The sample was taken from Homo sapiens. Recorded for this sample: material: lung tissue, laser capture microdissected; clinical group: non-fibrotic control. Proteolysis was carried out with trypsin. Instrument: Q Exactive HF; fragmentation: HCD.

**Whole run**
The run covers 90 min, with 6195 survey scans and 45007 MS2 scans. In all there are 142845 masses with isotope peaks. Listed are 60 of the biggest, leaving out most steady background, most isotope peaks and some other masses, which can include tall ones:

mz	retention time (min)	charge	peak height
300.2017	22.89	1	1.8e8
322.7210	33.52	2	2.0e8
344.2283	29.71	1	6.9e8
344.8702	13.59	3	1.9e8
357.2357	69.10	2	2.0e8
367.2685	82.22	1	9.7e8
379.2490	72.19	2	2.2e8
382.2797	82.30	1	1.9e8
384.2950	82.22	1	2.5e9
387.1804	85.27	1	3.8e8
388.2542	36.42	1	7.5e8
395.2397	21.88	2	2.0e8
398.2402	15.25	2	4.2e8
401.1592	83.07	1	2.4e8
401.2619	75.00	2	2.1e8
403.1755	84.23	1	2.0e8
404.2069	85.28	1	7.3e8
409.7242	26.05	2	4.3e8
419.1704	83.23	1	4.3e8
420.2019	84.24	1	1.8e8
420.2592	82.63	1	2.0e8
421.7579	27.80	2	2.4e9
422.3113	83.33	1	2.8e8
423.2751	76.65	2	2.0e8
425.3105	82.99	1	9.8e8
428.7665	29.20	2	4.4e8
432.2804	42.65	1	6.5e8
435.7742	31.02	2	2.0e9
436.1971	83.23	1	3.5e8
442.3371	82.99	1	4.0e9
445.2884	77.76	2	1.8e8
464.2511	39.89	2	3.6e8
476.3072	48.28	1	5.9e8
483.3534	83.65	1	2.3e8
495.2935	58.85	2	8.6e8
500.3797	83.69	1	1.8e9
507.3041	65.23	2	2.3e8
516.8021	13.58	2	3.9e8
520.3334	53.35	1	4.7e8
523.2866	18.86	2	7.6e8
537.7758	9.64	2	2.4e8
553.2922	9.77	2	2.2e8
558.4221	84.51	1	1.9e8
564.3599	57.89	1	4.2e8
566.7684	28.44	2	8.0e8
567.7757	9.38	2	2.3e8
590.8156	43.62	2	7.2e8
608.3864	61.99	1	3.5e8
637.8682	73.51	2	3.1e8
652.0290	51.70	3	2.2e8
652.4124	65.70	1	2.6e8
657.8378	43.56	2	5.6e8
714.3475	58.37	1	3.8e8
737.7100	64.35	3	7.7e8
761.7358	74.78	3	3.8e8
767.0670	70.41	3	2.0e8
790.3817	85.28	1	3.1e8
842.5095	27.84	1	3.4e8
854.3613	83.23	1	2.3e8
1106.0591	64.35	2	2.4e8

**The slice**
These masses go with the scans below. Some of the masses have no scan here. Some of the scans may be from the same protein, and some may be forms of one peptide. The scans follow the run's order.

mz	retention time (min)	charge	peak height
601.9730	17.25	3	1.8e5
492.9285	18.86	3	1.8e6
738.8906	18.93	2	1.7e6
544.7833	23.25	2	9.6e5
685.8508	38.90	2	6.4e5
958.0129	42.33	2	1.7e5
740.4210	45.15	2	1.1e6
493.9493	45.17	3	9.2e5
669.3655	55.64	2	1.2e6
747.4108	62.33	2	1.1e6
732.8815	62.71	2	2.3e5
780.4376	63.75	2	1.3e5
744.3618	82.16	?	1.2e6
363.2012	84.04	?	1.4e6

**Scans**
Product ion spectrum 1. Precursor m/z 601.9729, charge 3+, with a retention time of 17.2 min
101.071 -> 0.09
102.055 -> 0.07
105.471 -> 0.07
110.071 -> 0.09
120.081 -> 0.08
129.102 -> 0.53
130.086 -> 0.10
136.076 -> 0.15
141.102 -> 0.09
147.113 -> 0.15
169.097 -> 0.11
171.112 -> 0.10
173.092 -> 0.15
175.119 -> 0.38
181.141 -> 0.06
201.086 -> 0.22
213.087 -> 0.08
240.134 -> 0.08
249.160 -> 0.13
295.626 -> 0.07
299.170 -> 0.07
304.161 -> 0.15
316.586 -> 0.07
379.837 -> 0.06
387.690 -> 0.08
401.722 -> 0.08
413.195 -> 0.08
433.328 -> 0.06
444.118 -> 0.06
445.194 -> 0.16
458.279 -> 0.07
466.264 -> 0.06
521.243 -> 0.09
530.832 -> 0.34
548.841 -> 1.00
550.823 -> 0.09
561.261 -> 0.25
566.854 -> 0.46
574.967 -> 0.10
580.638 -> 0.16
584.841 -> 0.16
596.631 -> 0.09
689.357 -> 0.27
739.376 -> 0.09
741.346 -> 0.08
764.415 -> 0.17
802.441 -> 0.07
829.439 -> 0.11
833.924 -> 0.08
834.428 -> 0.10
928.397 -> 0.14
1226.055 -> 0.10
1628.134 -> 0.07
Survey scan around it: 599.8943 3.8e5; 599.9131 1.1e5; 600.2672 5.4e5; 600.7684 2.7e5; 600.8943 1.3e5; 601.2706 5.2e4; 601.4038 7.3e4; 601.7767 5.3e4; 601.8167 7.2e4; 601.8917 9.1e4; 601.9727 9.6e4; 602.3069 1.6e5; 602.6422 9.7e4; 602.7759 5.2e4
Putative peptide: M(ox)ENDRVQLLKEQER
P(correct): 99%
Other possibilities: none in contention
Ions assigned: 175.119 (y_1+), 689.357 (y_5+), 561.261 (y_4+), 764.415 (y_12++), 445.194 (b_7++), 580.638 (prec-CH4SO+++), 304.161 (y_2+), 101.071 (immonium Q), 213.087 (b_2-CH4SO+), 401.722 (y_6++), 802.441 (y_6+), 102.055 (immonium E)

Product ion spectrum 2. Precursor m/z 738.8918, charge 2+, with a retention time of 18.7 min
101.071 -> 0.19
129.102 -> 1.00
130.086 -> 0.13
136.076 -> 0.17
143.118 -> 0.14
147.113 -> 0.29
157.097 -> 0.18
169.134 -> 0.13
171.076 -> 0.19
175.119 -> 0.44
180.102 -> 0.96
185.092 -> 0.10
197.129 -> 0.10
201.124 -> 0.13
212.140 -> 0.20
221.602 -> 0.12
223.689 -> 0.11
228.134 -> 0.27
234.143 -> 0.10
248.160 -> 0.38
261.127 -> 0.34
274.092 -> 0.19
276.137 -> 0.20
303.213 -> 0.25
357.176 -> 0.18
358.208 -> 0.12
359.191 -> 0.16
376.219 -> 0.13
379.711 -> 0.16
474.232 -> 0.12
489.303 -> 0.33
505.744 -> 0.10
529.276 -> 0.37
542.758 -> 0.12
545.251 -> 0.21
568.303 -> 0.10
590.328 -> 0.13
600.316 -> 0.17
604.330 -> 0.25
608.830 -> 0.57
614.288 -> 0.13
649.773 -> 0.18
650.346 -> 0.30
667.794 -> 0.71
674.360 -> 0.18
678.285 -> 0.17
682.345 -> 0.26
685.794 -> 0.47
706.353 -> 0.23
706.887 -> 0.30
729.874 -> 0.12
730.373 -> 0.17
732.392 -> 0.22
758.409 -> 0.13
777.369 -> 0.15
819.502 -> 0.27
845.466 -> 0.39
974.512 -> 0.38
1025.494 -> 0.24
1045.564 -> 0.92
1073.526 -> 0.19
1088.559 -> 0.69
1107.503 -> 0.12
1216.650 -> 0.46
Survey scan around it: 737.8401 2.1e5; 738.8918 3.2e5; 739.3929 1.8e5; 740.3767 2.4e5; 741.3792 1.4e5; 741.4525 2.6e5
Putative peptide: IM(ox)KNEIQDLQTK
P(correct): 99%
Other possibilities: none in contention
Ions assigned: 129.102 (y_1-H2O+), 1088.559 (y_9+), 608.830 (y_10++), 1216.650 (y_10+), 845.466 (y_7+), 248.160 (y_2+), 974.512 (y_8+), 261.127 (b_2+), 489.303 (y_4+), 650.346 (y_11-CH4SO++), 706.887 (prec-CH4SO++), 147.113 (y_1+), 682.345 (y_11++), 604.330 (y_5+), 732.392 (y_6+), 101.071 (immonium Q), 357.176 (internal-NEI), 730.373 (prec-NH3++), 600.316 (y_10-NH3++), 359.191 (y_3-NH3+), 130.086 (y_1-NH3+), 376.219 (y_3+), 358.208 (y_3-H2O+), 197.129 (b_2-CH4SO+)

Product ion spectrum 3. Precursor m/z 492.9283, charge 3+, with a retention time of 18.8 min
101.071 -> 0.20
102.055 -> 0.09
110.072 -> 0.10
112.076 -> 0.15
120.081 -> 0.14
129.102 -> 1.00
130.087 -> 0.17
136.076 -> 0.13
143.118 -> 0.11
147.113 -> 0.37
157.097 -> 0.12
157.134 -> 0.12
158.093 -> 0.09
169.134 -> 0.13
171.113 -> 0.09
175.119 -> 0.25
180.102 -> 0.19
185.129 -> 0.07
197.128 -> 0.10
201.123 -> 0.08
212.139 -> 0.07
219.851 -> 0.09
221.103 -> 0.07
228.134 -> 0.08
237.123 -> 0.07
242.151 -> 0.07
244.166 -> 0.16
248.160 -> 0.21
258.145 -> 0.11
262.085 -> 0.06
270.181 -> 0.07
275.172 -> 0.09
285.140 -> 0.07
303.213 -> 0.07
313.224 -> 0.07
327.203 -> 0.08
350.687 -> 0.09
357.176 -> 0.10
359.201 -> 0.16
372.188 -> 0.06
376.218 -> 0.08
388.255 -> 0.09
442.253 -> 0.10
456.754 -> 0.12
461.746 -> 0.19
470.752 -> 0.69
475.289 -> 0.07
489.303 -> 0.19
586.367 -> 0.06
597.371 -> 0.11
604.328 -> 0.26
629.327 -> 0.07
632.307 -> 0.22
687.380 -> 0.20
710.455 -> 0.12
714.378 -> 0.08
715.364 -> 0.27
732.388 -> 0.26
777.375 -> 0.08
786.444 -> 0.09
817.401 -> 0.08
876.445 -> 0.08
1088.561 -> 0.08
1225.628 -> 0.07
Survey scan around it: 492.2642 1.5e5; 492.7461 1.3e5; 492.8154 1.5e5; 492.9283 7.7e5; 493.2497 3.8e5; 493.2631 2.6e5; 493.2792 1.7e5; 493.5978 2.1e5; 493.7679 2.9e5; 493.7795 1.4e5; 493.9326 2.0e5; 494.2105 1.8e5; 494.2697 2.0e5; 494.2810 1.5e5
The same neutral mass as scan 2, at another charge and at about the same time. Recurring here: scan 2's y_1+, y_2+, y_3+, y_4+, y_5+, y_6+ and y_9+.
Putative peptide: IM(ox)KNEIQDLQTK
P(correct): 99%
Other possibilities: none in contention
Ions assigned: 129.102 (y_1-H2O+), 147.113 (y_1+), 715.364 (y_6-NH3+), 732.388 (y_6+), 604.328 (y_5+), 632.307 (b_5+), 248.160 (y_2+), 101.071 (immonium Q), 489.303 (y_4+), 180.102 (y_3-NH3++), 130.087 (y_1-NH3+), 197.128 (b_2-CH4SO+), 357.176 (internal-NEI), 102.055 (immonium E), 714.378 (y_6-H2O+), 1088.561 (y_9+), 376.218 (y_3+), 372.188 (internal-KNE)

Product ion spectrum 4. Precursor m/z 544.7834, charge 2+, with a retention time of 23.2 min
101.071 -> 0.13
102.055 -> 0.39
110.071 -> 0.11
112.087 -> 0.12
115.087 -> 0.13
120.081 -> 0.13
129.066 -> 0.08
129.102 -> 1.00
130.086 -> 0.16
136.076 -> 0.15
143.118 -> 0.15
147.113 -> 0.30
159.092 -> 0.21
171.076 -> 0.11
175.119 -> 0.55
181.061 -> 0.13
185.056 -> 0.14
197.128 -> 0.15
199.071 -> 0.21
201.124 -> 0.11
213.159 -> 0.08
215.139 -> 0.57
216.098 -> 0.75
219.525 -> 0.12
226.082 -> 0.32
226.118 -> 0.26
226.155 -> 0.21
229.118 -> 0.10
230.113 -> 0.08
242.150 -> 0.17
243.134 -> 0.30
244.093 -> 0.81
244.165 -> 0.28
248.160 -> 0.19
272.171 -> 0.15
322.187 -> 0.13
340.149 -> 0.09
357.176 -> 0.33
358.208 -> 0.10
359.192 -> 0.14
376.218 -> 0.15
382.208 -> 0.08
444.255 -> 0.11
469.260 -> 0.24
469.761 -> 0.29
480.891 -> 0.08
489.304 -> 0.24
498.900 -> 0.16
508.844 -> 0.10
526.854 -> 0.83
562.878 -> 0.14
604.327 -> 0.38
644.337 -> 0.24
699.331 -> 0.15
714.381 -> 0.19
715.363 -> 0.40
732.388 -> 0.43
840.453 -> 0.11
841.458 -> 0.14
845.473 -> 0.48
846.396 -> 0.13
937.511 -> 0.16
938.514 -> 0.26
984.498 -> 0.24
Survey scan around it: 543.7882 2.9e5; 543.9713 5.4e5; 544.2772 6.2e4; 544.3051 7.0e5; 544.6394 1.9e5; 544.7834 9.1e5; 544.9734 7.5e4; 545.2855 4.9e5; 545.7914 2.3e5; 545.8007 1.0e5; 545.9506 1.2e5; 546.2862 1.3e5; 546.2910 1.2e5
Compared with scan 3, this peptide measures about 388.21 Da lighter. The peaks in common include scan 3's y_1+, y_2+, y_3+, y_4+, y_5+ and y_6+. Shifted by that mass: scan 3's b_5+ to 244.093 (b_2+ here).
Putative peptide: NEIQDLQTK
P(correct): 99%
Other possibilities: none in contention
Ions assigned: 129.102 (y_1-H2O+), 244.093 (b_2+), 216.098 (a_2+), 845.473 (y_7+), 732.388 (y_6+), 715.363 (y_6-NH3+), 102.055 (immonium E), 604.327 (y_5+), 357.176 (b_3+), 226.082 (b_2-H2O+), 147.113 (y_1+), 489.304 (y_4+), 248.160 (y_2+), 714.381 (y_6-H2O+), 130.086 (y_1-NH3+), 376.218 (y_3+), 359.192 (y_3-NH3+), 101.071 (immonium Q), 358.208 (y_3-H2O+), 340.149 (b_3-NH3+)

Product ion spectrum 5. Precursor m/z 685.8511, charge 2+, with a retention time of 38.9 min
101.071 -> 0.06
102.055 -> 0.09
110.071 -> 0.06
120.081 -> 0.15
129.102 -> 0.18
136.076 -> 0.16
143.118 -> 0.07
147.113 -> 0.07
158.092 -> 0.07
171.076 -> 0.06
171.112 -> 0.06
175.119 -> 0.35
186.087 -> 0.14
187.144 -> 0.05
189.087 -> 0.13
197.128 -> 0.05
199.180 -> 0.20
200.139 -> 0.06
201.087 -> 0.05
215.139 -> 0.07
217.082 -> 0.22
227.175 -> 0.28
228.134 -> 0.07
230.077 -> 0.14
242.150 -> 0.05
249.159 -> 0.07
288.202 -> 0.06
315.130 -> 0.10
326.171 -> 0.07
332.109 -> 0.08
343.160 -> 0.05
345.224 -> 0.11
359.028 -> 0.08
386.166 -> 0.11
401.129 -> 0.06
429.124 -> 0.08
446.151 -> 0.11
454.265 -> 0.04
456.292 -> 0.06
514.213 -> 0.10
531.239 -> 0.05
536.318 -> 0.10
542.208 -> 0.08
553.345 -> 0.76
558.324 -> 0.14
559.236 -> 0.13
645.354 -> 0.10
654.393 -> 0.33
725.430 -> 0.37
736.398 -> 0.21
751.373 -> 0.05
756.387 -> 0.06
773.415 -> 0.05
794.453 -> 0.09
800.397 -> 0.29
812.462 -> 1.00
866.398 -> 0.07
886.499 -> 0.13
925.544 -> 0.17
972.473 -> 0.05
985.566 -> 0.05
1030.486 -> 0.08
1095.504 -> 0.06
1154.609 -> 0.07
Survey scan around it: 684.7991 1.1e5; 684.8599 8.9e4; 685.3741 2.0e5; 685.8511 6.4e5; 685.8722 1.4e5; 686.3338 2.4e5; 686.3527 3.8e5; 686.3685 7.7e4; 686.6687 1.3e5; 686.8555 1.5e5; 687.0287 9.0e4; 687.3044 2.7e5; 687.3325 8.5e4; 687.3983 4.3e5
Putative peptide: SEDNLSATPPALR
P(correct): 99%
Other possibilities: none in contention
Ions assigned: 812.462 (y_8+), 553.345 (y_5+), 725.430 (y_7+), 175.119 (y_1+), 654.393 (y_6+), 217.082 (b_2+), 925.544 (y_9+), 230.077 (internal-DN), 189.087 (a_2+), 559.236 (b_5+), 446.151 (b_4+), 536.318 (y_5-NH3+), 794.453 (y_8-H2O+), 102.055 (immonium E), 542.208 (b_5-NH3+), 332.109 (b_3+), 429.124 (b_4-NH3+), 158.092 (y_1-NH3+), 228.134 (internal-NL), 1154.609 (y_11+), 200.139 (internal-NL-CO), 456.292 (y_4+), 288.202 (y_2+), 531.239 (a_5+), 343.160 (internal-DNL)
Apparently also in the isolation window: NAEAVLQSPGLSGK/2 at m/z 685.87, with 147.113 (y_1+), 186.087 (b_2+), 315.130 (b_3+), 386.166 (b_4+), 558.324 (y_6+), 645.354 (y_7+), 773.415 (y_8+), 886.499 (y_9+), 985.566 (y_10+)

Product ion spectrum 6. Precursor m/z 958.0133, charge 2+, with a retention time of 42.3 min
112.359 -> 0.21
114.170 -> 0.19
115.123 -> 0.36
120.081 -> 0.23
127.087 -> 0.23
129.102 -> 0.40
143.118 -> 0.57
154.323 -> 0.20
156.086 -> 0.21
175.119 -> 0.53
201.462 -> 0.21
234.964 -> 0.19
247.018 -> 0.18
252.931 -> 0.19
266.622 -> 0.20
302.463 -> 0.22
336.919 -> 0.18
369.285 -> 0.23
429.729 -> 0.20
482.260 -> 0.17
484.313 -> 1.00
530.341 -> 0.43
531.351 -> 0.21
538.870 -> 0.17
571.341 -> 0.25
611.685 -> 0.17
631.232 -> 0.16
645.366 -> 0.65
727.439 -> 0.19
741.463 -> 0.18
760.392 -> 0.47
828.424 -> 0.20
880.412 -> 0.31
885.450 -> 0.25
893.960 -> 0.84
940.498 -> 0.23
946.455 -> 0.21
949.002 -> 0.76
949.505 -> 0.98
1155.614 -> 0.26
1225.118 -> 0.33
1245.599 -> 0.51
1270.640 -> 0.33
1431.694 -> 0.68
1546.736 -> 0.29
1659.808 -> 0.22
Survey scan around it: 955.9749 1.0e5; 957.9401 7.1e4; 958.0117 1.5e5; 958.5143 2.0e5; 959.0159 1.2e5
Putative peptide: K(me)ILDSVGIEADDDRLNK
P(correct): 75%
Other possibilities: none in contention
Ions assigned: 484.313 (b_4+), 949.505 (prec-NH3++), 949.002 (prec-H2O++), 1431.694 (y_13+), 645.366 (y_5+), 1245.599 (y_11+), 760.392 (y_6+), 530.341 (y_4+), 129.102 (y_1-H2O+), 115.123 (a_1+), 1270.640 (b_12+), 1546.736 (y_14+), 1155.614 (b_11+), 571.341 (b_5+), 369.285 (b_3+), 1659.808 (y_15+), 946.455 (y_8+), 727.439 (b_7+)

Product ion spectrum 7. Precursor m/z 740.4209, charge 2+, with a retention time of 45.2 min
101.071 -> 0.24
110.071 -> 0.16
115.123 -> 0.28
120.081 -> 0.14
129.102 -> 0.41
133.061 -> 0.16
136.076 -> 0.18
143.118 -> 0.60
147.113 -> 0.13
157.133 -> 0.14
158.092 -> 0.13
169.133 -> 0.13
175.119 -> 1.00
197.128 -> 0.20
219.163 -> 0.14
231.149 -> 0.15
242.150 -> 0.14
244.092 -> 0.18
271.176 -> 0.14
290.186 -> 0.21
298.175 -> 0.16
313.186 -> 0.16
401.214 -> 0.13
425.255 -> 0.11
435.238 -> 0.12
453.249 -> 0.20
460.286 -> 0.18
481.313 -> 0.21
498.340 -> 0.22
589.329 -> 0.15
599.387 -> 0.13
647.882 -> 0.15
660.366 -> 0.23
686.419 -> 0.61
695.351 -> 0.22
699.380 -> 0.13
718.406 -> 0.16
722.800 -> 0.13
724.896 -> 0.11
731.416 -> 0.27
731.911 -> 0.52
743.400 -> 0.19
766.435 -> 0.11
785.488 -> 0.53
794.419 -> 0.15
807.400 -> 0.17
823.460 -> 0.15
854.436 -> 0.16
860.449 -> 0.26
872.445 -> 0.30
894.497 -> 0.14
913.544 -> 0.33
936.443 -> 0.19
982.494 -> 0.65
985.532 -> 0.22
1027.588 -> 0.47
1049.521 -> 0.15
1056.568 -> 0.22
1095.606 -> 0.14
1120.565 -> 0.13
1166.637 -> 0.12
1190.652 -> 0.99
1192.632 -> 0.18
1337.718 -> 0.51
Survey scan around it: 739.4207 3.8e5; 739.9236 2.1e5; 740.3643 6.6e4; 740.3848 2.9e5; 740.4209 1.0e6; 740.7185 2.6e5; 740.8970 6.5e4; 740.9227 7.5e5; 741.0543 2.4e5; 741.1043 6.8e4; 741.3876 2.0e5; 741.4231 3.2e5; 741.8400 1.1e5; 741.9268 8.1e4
Putative peptide: K(me)FYNQVSTPLLR
P(correct): 90%
Other possibilities: none in contention
Ions assigned: 175.119 (y_1+), 1190.652 (y_10+), 982.494 (b_8+), 686.419 (y_6+), 785.488 (y_7+), 731.911 (prec-NH3++), 1337.718 (y_11+), 1027.588 (y_9+), 913.544 (y_8+), 115.123 (a_1+), 731.416 (prec-H2O++), 101.071 (immonium Q), 695.351 (b_5+), 498.340 (y_4+), 481.313 (y_4-NH3+), 290.186 (b_2+), 453.249 (b_3+), 136.076 (immonium Y), 1192.632 (b_10+), 794.419 (b_6+), 120.081 (immonium F), 271.176 (y_2-NH3+), 599.387 (y_5+), 158.092 (y_1-NH3+), 435.238 (b_3-H2O+), 425.255 (a_3+)

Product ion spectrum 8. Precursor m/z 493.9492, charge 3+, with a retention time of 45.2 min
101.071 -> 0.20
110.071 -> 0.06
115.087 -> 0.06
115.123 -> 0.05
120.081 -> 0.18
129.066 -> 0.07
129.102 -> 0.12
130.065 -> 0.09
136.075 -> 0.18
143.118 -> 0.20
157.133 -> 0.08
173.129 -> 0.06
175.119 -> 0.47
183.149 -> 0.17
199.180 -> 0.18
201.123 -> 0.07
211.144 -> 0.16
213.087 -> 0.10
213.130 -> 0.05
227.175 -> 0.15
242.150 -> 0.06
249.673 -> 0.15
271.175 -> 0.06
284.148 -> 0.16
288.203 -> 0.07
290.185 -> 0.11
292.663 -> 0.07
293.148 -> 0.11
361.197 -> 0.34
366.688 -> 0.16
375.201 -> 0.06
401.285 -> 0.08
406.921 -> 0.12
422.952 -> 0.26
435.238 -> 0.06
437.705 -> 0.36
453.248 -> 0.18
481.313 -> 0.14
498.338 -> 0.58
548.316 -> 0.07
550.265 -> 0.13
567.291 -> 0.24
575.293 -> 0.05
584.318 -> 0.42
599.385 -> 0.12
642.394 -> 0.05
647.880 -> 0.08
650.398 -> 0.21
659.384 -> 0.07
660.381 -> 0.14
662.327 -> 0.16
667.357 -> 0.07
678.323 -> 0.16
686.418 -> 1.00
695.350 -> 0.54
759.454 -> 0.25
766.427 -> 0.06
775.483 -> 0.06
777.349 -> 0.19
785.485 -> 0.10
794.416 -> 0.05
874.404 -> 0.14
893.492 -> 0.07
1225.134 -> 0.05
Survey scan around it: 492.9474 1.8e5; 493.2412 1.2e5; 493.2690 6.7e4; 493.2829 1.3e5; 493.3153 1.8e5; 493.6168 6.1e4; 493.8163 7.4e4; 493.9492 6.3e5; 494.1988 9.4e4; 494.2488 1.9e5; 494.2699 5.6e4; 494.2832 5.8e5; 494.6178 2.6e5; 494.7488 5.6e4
Same neutral mass as scan 7, in a different charge state and at about the same time. Recurring here: that scan's b_3+, b_5+, b_6+, y_1+, y_4+, y_5+, y_6+ and y_7+.
Putative peptide: K(me)FYNQVSTPLLR
P(correct): 90%
Other possibilities: none in contention
Ions assigned: 686.418 (y_6+), 498.338 (y_4+), 695.350 (b_5+), 175.119 (y_1+), 567.291 (b_4+), 101.071 (immonium Q), 199.180 (internal-LL-CO), 453.248 (b_3+), 136.075 (immonium Y), 120.081 (immonium F), 183.149 (internal-PL-CO), 211.144 (internal-PL), 284.148 (b_4++), 678.323 (b_5-NH3+), 249.673 (y_4++), 227.175 (internal-LL), 481.313 (y_4-NH3+), 550.265 (b_4-NH3+), 599.385 (y_5+), 290.185 (b_2+), 785.485 (y_7+), 401.285 (y_3+), 667.357 (a_5+), 288.203 (y_2+), 766.427 (a_6+), 271.175 (y_2-NH3+), 435.238 (b_3-H2O+), 115.123 (a_1+), 794.416 (b_6+)

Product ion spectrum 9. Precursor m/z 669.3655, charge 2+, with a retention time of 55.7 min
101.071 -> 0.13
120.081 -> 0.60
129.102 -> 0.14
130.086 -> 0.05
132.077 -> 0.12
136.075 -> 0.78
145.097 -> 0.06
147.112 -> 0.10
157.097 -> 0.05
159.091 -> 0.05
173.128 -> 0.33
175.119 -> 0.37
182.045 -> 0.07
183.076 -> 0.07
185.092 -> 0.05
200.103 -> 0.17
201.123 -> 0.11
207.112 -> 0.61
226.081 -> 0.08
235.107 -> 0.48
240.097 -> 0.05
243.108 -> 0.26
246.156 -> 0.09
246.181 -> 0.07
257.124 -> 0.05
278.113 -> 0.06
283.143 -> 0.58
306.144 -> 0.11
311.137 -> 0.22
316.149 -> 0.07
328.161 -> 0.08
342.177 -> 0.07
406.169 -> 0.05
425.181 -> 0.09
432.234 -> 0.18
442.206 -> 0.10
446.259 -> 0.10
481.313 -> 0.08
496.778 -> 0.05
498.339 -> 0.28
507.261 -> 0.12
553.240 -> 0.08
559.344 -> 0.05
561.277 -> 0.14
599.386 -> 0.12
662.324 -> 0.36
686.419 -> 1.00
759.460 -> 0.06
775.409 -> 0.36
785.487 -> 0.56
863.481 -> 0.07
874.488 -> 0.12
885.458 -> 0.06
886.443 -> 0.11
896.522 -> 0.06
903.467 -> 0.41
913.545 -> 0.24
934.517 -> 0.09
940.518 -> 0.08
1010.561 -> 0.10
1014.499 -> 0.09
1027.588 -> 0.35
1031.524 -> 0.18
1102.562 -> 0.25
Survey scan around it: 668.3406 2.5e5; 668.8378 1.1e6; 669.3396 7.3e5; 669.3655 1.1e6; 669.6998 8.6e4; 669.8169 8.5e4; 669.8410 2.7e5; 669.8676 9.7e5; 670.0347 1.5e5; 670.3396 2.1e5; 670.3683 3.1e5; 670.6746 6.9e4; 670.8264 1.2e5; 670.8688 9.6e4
Relative to scan 8, the neutral mass is about 142.11 Da lighter. The peaks in common include scan 8's y_1+, y_4+, y_5+, y_6+ and y_7+. Moved by the same mass: that scan's b_3+ to 311.137 (b_2+ here), b_4+ to 425.181 (b_3+ here), b_5+ to 553.240 (b_4+ here).
Putative peptide: FYNQVSTPLLR
P(correct): 99%
Other possibilities: none in contention
Ions assigned: 686.419 (y_6+), 136.075 (immonium Y), 120.081 (immonium F), 283.143 (a_2+), 785.487 (y_7+), 175.119 (y_1+), 1027.588 (y_9+), 498.339 (y_4+), 243.108 (internal-NQ), 913.545 (y_8+), 311.137 (b_2+), 101.071 (immonium Q), 599.386 (y_5+), 1010.561 (y_9-NH3+), 425.181 (b_3+), 553.240 (b_4+), 481.313 (y_4-NH3+), 342.177 (internal-NQV), 278.113 (internal-YN), 896.522 (y_8-NH3+), 406.169 (internal-YNQ)
Apparently also in the isolation window: AYAQQLTEWAR/2 at m/z 668.84, with 235.107 (b_2+), 246.156 (y_2+), 306.144 (b_3+), 432.234 (y_3+), 561.277 (y_4+), 662.324 (y_5+), 775.409 (y_6+), 903.467 (y_7+), 1031.524 (y_8+), 1102.562 (y_9+)

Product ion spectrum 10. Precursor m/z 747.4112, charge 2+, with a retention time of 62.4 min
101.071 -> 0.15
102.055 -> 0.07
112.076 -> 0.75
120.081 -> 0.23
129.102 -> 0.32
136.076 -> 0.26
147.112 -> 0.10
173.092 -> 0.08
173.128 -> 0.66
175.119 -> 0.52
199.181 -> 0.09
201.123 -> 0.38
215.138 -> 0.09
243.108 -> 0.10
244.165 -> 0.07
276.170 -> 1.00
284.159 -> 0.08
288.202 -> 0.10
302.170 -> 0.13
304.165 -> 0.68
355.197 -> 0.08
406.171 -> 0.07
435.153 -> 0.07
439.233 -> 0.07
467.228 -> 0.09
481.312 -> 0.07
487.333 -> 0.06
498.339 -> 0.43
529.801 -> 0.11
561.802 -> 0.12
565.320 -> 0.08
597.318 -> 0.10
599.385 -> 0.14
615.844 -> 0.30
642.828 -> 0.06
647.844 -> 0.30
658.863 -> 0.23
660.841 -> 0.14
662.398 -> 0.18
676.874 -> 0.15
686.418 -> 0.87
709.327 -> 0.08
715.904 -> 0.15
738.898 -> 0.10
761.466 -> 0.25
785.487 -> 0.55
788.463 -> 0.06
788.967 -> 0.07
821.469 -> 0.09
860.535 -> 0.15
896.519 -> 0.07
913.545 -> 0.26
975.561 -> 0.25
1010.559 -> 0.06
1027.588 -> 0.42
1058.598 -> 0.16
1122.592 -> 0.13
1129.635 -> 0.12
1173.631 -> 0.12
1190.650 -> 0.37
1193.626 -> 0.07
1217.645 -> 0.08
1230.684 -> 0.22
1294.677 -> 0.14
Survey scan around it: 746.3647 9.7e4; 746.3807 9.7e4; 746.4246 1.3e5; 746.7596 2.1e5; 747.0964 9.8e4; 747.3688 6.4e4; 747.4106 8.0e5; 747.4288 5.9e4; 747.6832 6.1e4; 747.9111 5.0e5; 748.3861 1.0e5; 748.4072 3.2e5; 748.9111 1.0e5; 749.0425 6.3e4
Against scan 7, this peptide measures about 13.98 Da heavier. Recurring here: scan 7's y_1+, y_4+, y_5+, y_6+, y_7+, y_8+, y_9+ and y_10+. Moved by the same mass: scan 7's b_2+ to 304.165, b_3+ to 467.228, b_5+ to 709.327.
Putative peptide: K(fo)FYNQVSTPLLR
P(correct): 90%
Other possibilities: none in contention
Ions assigned: 276.170 (a_2+), 686.418 (y_6+), 304.165 (b_2+), 785.487 (y_7+), 175.119 (y_1+), 498.339 (y_4+), 1027.588 (y_9+), 1190.650 (y_10+), 129.102 (a_1+), 913.545 (y_8+), 136.076 (immonium Y), 120.081 (immonium F), 101.071 (immonium Q), 599.385 (y_5+), 1173.631 (y_10-NH3+), 288.202 (y_2+), 243.108 (internal-NQ), 738.898 (prec-NH3++), 467.228 (b_3+), 709.327 (b_5+), 481.312 (y_4-NH3+), 439.233 (a_3+), 406.171 (internal-YNQ), 896.519 (y_8-NH3+), 1010.559 (y_9-NH3+)

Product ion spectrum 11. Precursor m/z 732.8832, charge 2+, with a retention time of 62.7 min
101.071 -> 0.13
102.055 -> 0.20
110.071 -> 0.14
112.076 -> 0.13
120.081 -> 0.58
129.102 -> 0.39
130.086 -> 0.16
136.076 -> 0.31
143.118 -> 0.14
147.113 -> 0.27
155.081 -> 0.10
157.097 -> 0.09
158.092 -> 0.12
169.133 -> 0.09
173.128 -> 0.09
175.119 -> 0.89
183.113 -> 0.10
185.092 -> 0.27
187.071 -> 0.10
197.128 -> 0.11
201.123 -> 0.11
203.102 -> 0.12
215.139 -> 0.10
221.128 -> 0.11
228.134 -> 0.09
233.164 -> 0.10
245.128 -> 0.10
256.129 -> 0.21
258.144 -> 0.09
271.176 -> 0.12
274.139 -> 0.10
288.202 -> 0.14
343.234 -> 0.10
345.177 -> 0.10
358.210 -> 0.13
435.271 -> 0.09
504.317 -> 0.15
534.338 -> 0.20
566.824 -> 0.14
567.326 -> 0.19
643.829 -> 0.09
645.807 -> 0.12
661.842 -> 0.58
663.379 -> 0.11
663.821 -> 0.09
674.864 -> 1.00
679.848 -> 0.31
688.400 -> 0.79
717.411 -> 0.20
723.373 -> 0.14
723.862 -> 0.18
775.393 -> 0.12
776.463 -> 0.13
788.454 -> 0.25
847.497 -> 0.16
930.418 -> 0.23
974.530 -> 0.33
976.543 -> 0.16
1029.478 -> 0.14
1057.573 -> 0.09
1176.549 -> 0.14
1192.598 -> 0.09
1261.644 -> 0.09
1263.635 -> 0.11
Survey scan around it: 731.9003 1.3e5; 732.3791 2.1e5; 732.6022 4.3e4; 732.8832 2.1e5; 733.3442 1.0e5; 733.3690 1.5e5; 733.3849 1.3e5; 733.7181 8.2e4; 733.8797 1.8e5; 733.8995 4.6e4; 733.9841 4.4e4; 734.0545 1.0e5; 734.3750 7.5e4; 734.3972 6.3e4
Putative peptide: DSEREAIEVFIR with an M+1 precursor
P(correct): 99%
Other possibilities: none in contention
Ions assigned: 674.864 (y_11++), 175.119 (y_1+), 120.081 (immonium F), 930.418 (b_8+), 534.338 (y_4+), 102.055 (immonium E), 567.326 (y_9++ 13C), 723.862 (prec-NH3++), 847.497 (y_7+), 976.543 (y_8+), 1176.549 (b_10+), 288.202 (y_2+), 566.824 (y_9++), 723.373 (prec-H2O++), 1029.478 (b_9+), 776.463 (y_6+), 158.092 (y_1-NH3+), 271.176 (y_2-NH3+), 663.379 (y_5+), 435.271 (y_3+)

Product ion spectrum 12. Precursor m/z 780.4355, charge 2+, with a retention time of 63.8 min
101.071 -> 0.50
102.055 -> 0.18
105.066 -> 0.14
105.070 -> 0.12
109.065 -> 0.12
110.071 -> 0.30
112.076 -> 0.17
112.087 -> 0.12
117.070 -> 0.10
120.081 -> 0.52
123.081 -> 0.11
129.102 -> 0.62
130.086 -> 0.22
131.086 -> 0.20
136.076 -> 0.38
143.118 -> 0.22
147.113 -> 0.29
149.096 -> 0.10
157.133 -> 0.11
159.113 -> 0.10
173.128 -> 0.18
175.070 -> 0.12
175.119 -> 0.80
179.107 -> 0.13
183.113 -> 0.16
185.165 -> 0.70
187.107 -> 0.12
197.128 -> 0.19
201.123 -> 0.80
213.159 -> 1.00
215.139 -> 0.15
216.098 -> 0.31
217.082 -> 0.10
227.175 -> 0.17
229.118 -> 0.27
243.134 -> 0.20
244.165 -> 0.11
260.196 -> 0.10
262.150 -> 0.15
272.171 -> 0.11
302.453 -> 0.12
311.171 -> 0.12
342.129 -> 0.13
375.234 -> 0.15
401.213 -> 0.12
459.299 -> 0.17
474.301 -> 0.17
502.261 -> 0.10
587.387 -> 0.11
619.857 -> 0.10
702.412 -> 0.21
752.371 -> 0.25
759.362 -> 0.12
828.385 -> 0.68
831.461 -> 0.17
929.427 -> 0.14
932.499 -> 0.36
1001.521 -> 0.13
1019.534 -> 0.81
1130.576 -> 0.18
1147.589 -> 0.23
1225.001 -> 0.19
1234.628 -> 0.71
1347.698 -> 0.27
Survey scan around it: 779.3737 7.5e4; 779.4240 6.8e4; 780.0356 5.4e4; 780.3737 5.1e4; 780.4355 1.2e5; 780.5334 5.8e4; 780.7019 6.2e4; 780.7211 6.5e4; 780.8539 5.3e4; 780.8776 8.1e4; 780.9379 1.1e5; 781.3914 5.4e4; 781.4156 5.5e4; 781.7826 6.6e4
Putative peptide: VLISQSTEDIVLSR
P(correct): 99%
Other possibilities: none in contention
Ions assigned: 213.159 (b_2+), 1019.534 (y_9+), 175.119 (y_1+), 1234.628 (y_11+), 185.165 (a_2+), 101.071 (immonium Q), 932.499 (y_8+), 1347.698 (y_12+), 1147.589 (y_10+), 702.412 (y_6+), 102.055 (immonium E), 1130.576 (y_10-NH3+), 831.461 (y_7+), 474.301 (y_4+), 375.234 (y_3+), 262.150 (y_2+), 1001.521 (y_9-H2O+), 112.087 (immonium R-NH3), 587.387 (y_5+)

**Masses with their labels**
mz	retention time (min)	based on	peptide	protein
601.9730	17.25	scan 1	M(ox)ENDRVQLLKEQER	GBP1
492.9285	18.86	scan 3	IM(ox)KNEIQDLQTK	GBP1
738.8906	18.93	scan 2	IM(ox)KNEIQDLQTK	GBP1
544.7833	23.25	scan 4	NEIQDLQTK	GBP1
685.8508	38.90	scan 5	SEDNLSATPPALR	GIMAP5
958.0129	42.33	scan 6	K(me)ILDSVGIEADDDRLNK (uncertain)	RPLP2, if the peptide is right
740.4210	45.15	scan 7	K(me)FYNQVSTPLLR	ITIH2
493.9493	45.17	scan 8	K(me)FYNQVSTPLLR	ITIH2
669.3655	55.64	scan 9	FYNQVSTPLLR	ITIH2
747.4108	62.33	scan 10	K(fo)FYNQVSTPLLR	ITIH2
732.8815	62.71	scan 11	DSEREAIEVFIR with an M+1 precursor	GBP1
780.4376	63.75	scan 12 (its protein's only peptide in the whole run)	VLISQSTEDIVLSR	HTT (rests on one peptide)
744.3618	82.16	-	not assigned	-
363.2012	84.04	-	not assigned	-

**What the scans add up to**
- Scans 1, 2, 3, 4 and 11: 4 peptides of Guanylate-binding protein 1 (GBP1, P32455). These scans cover residues 359-370, 535-548 and 571-582 of its 592 residues.
- Scans 7, 8, 9 and 10: 2 peptides of Inter-alpha-trypsin inhibitor heavy chain H2 (ITIH2, P19823). These scans cover residues 488-499 of its 946 residues.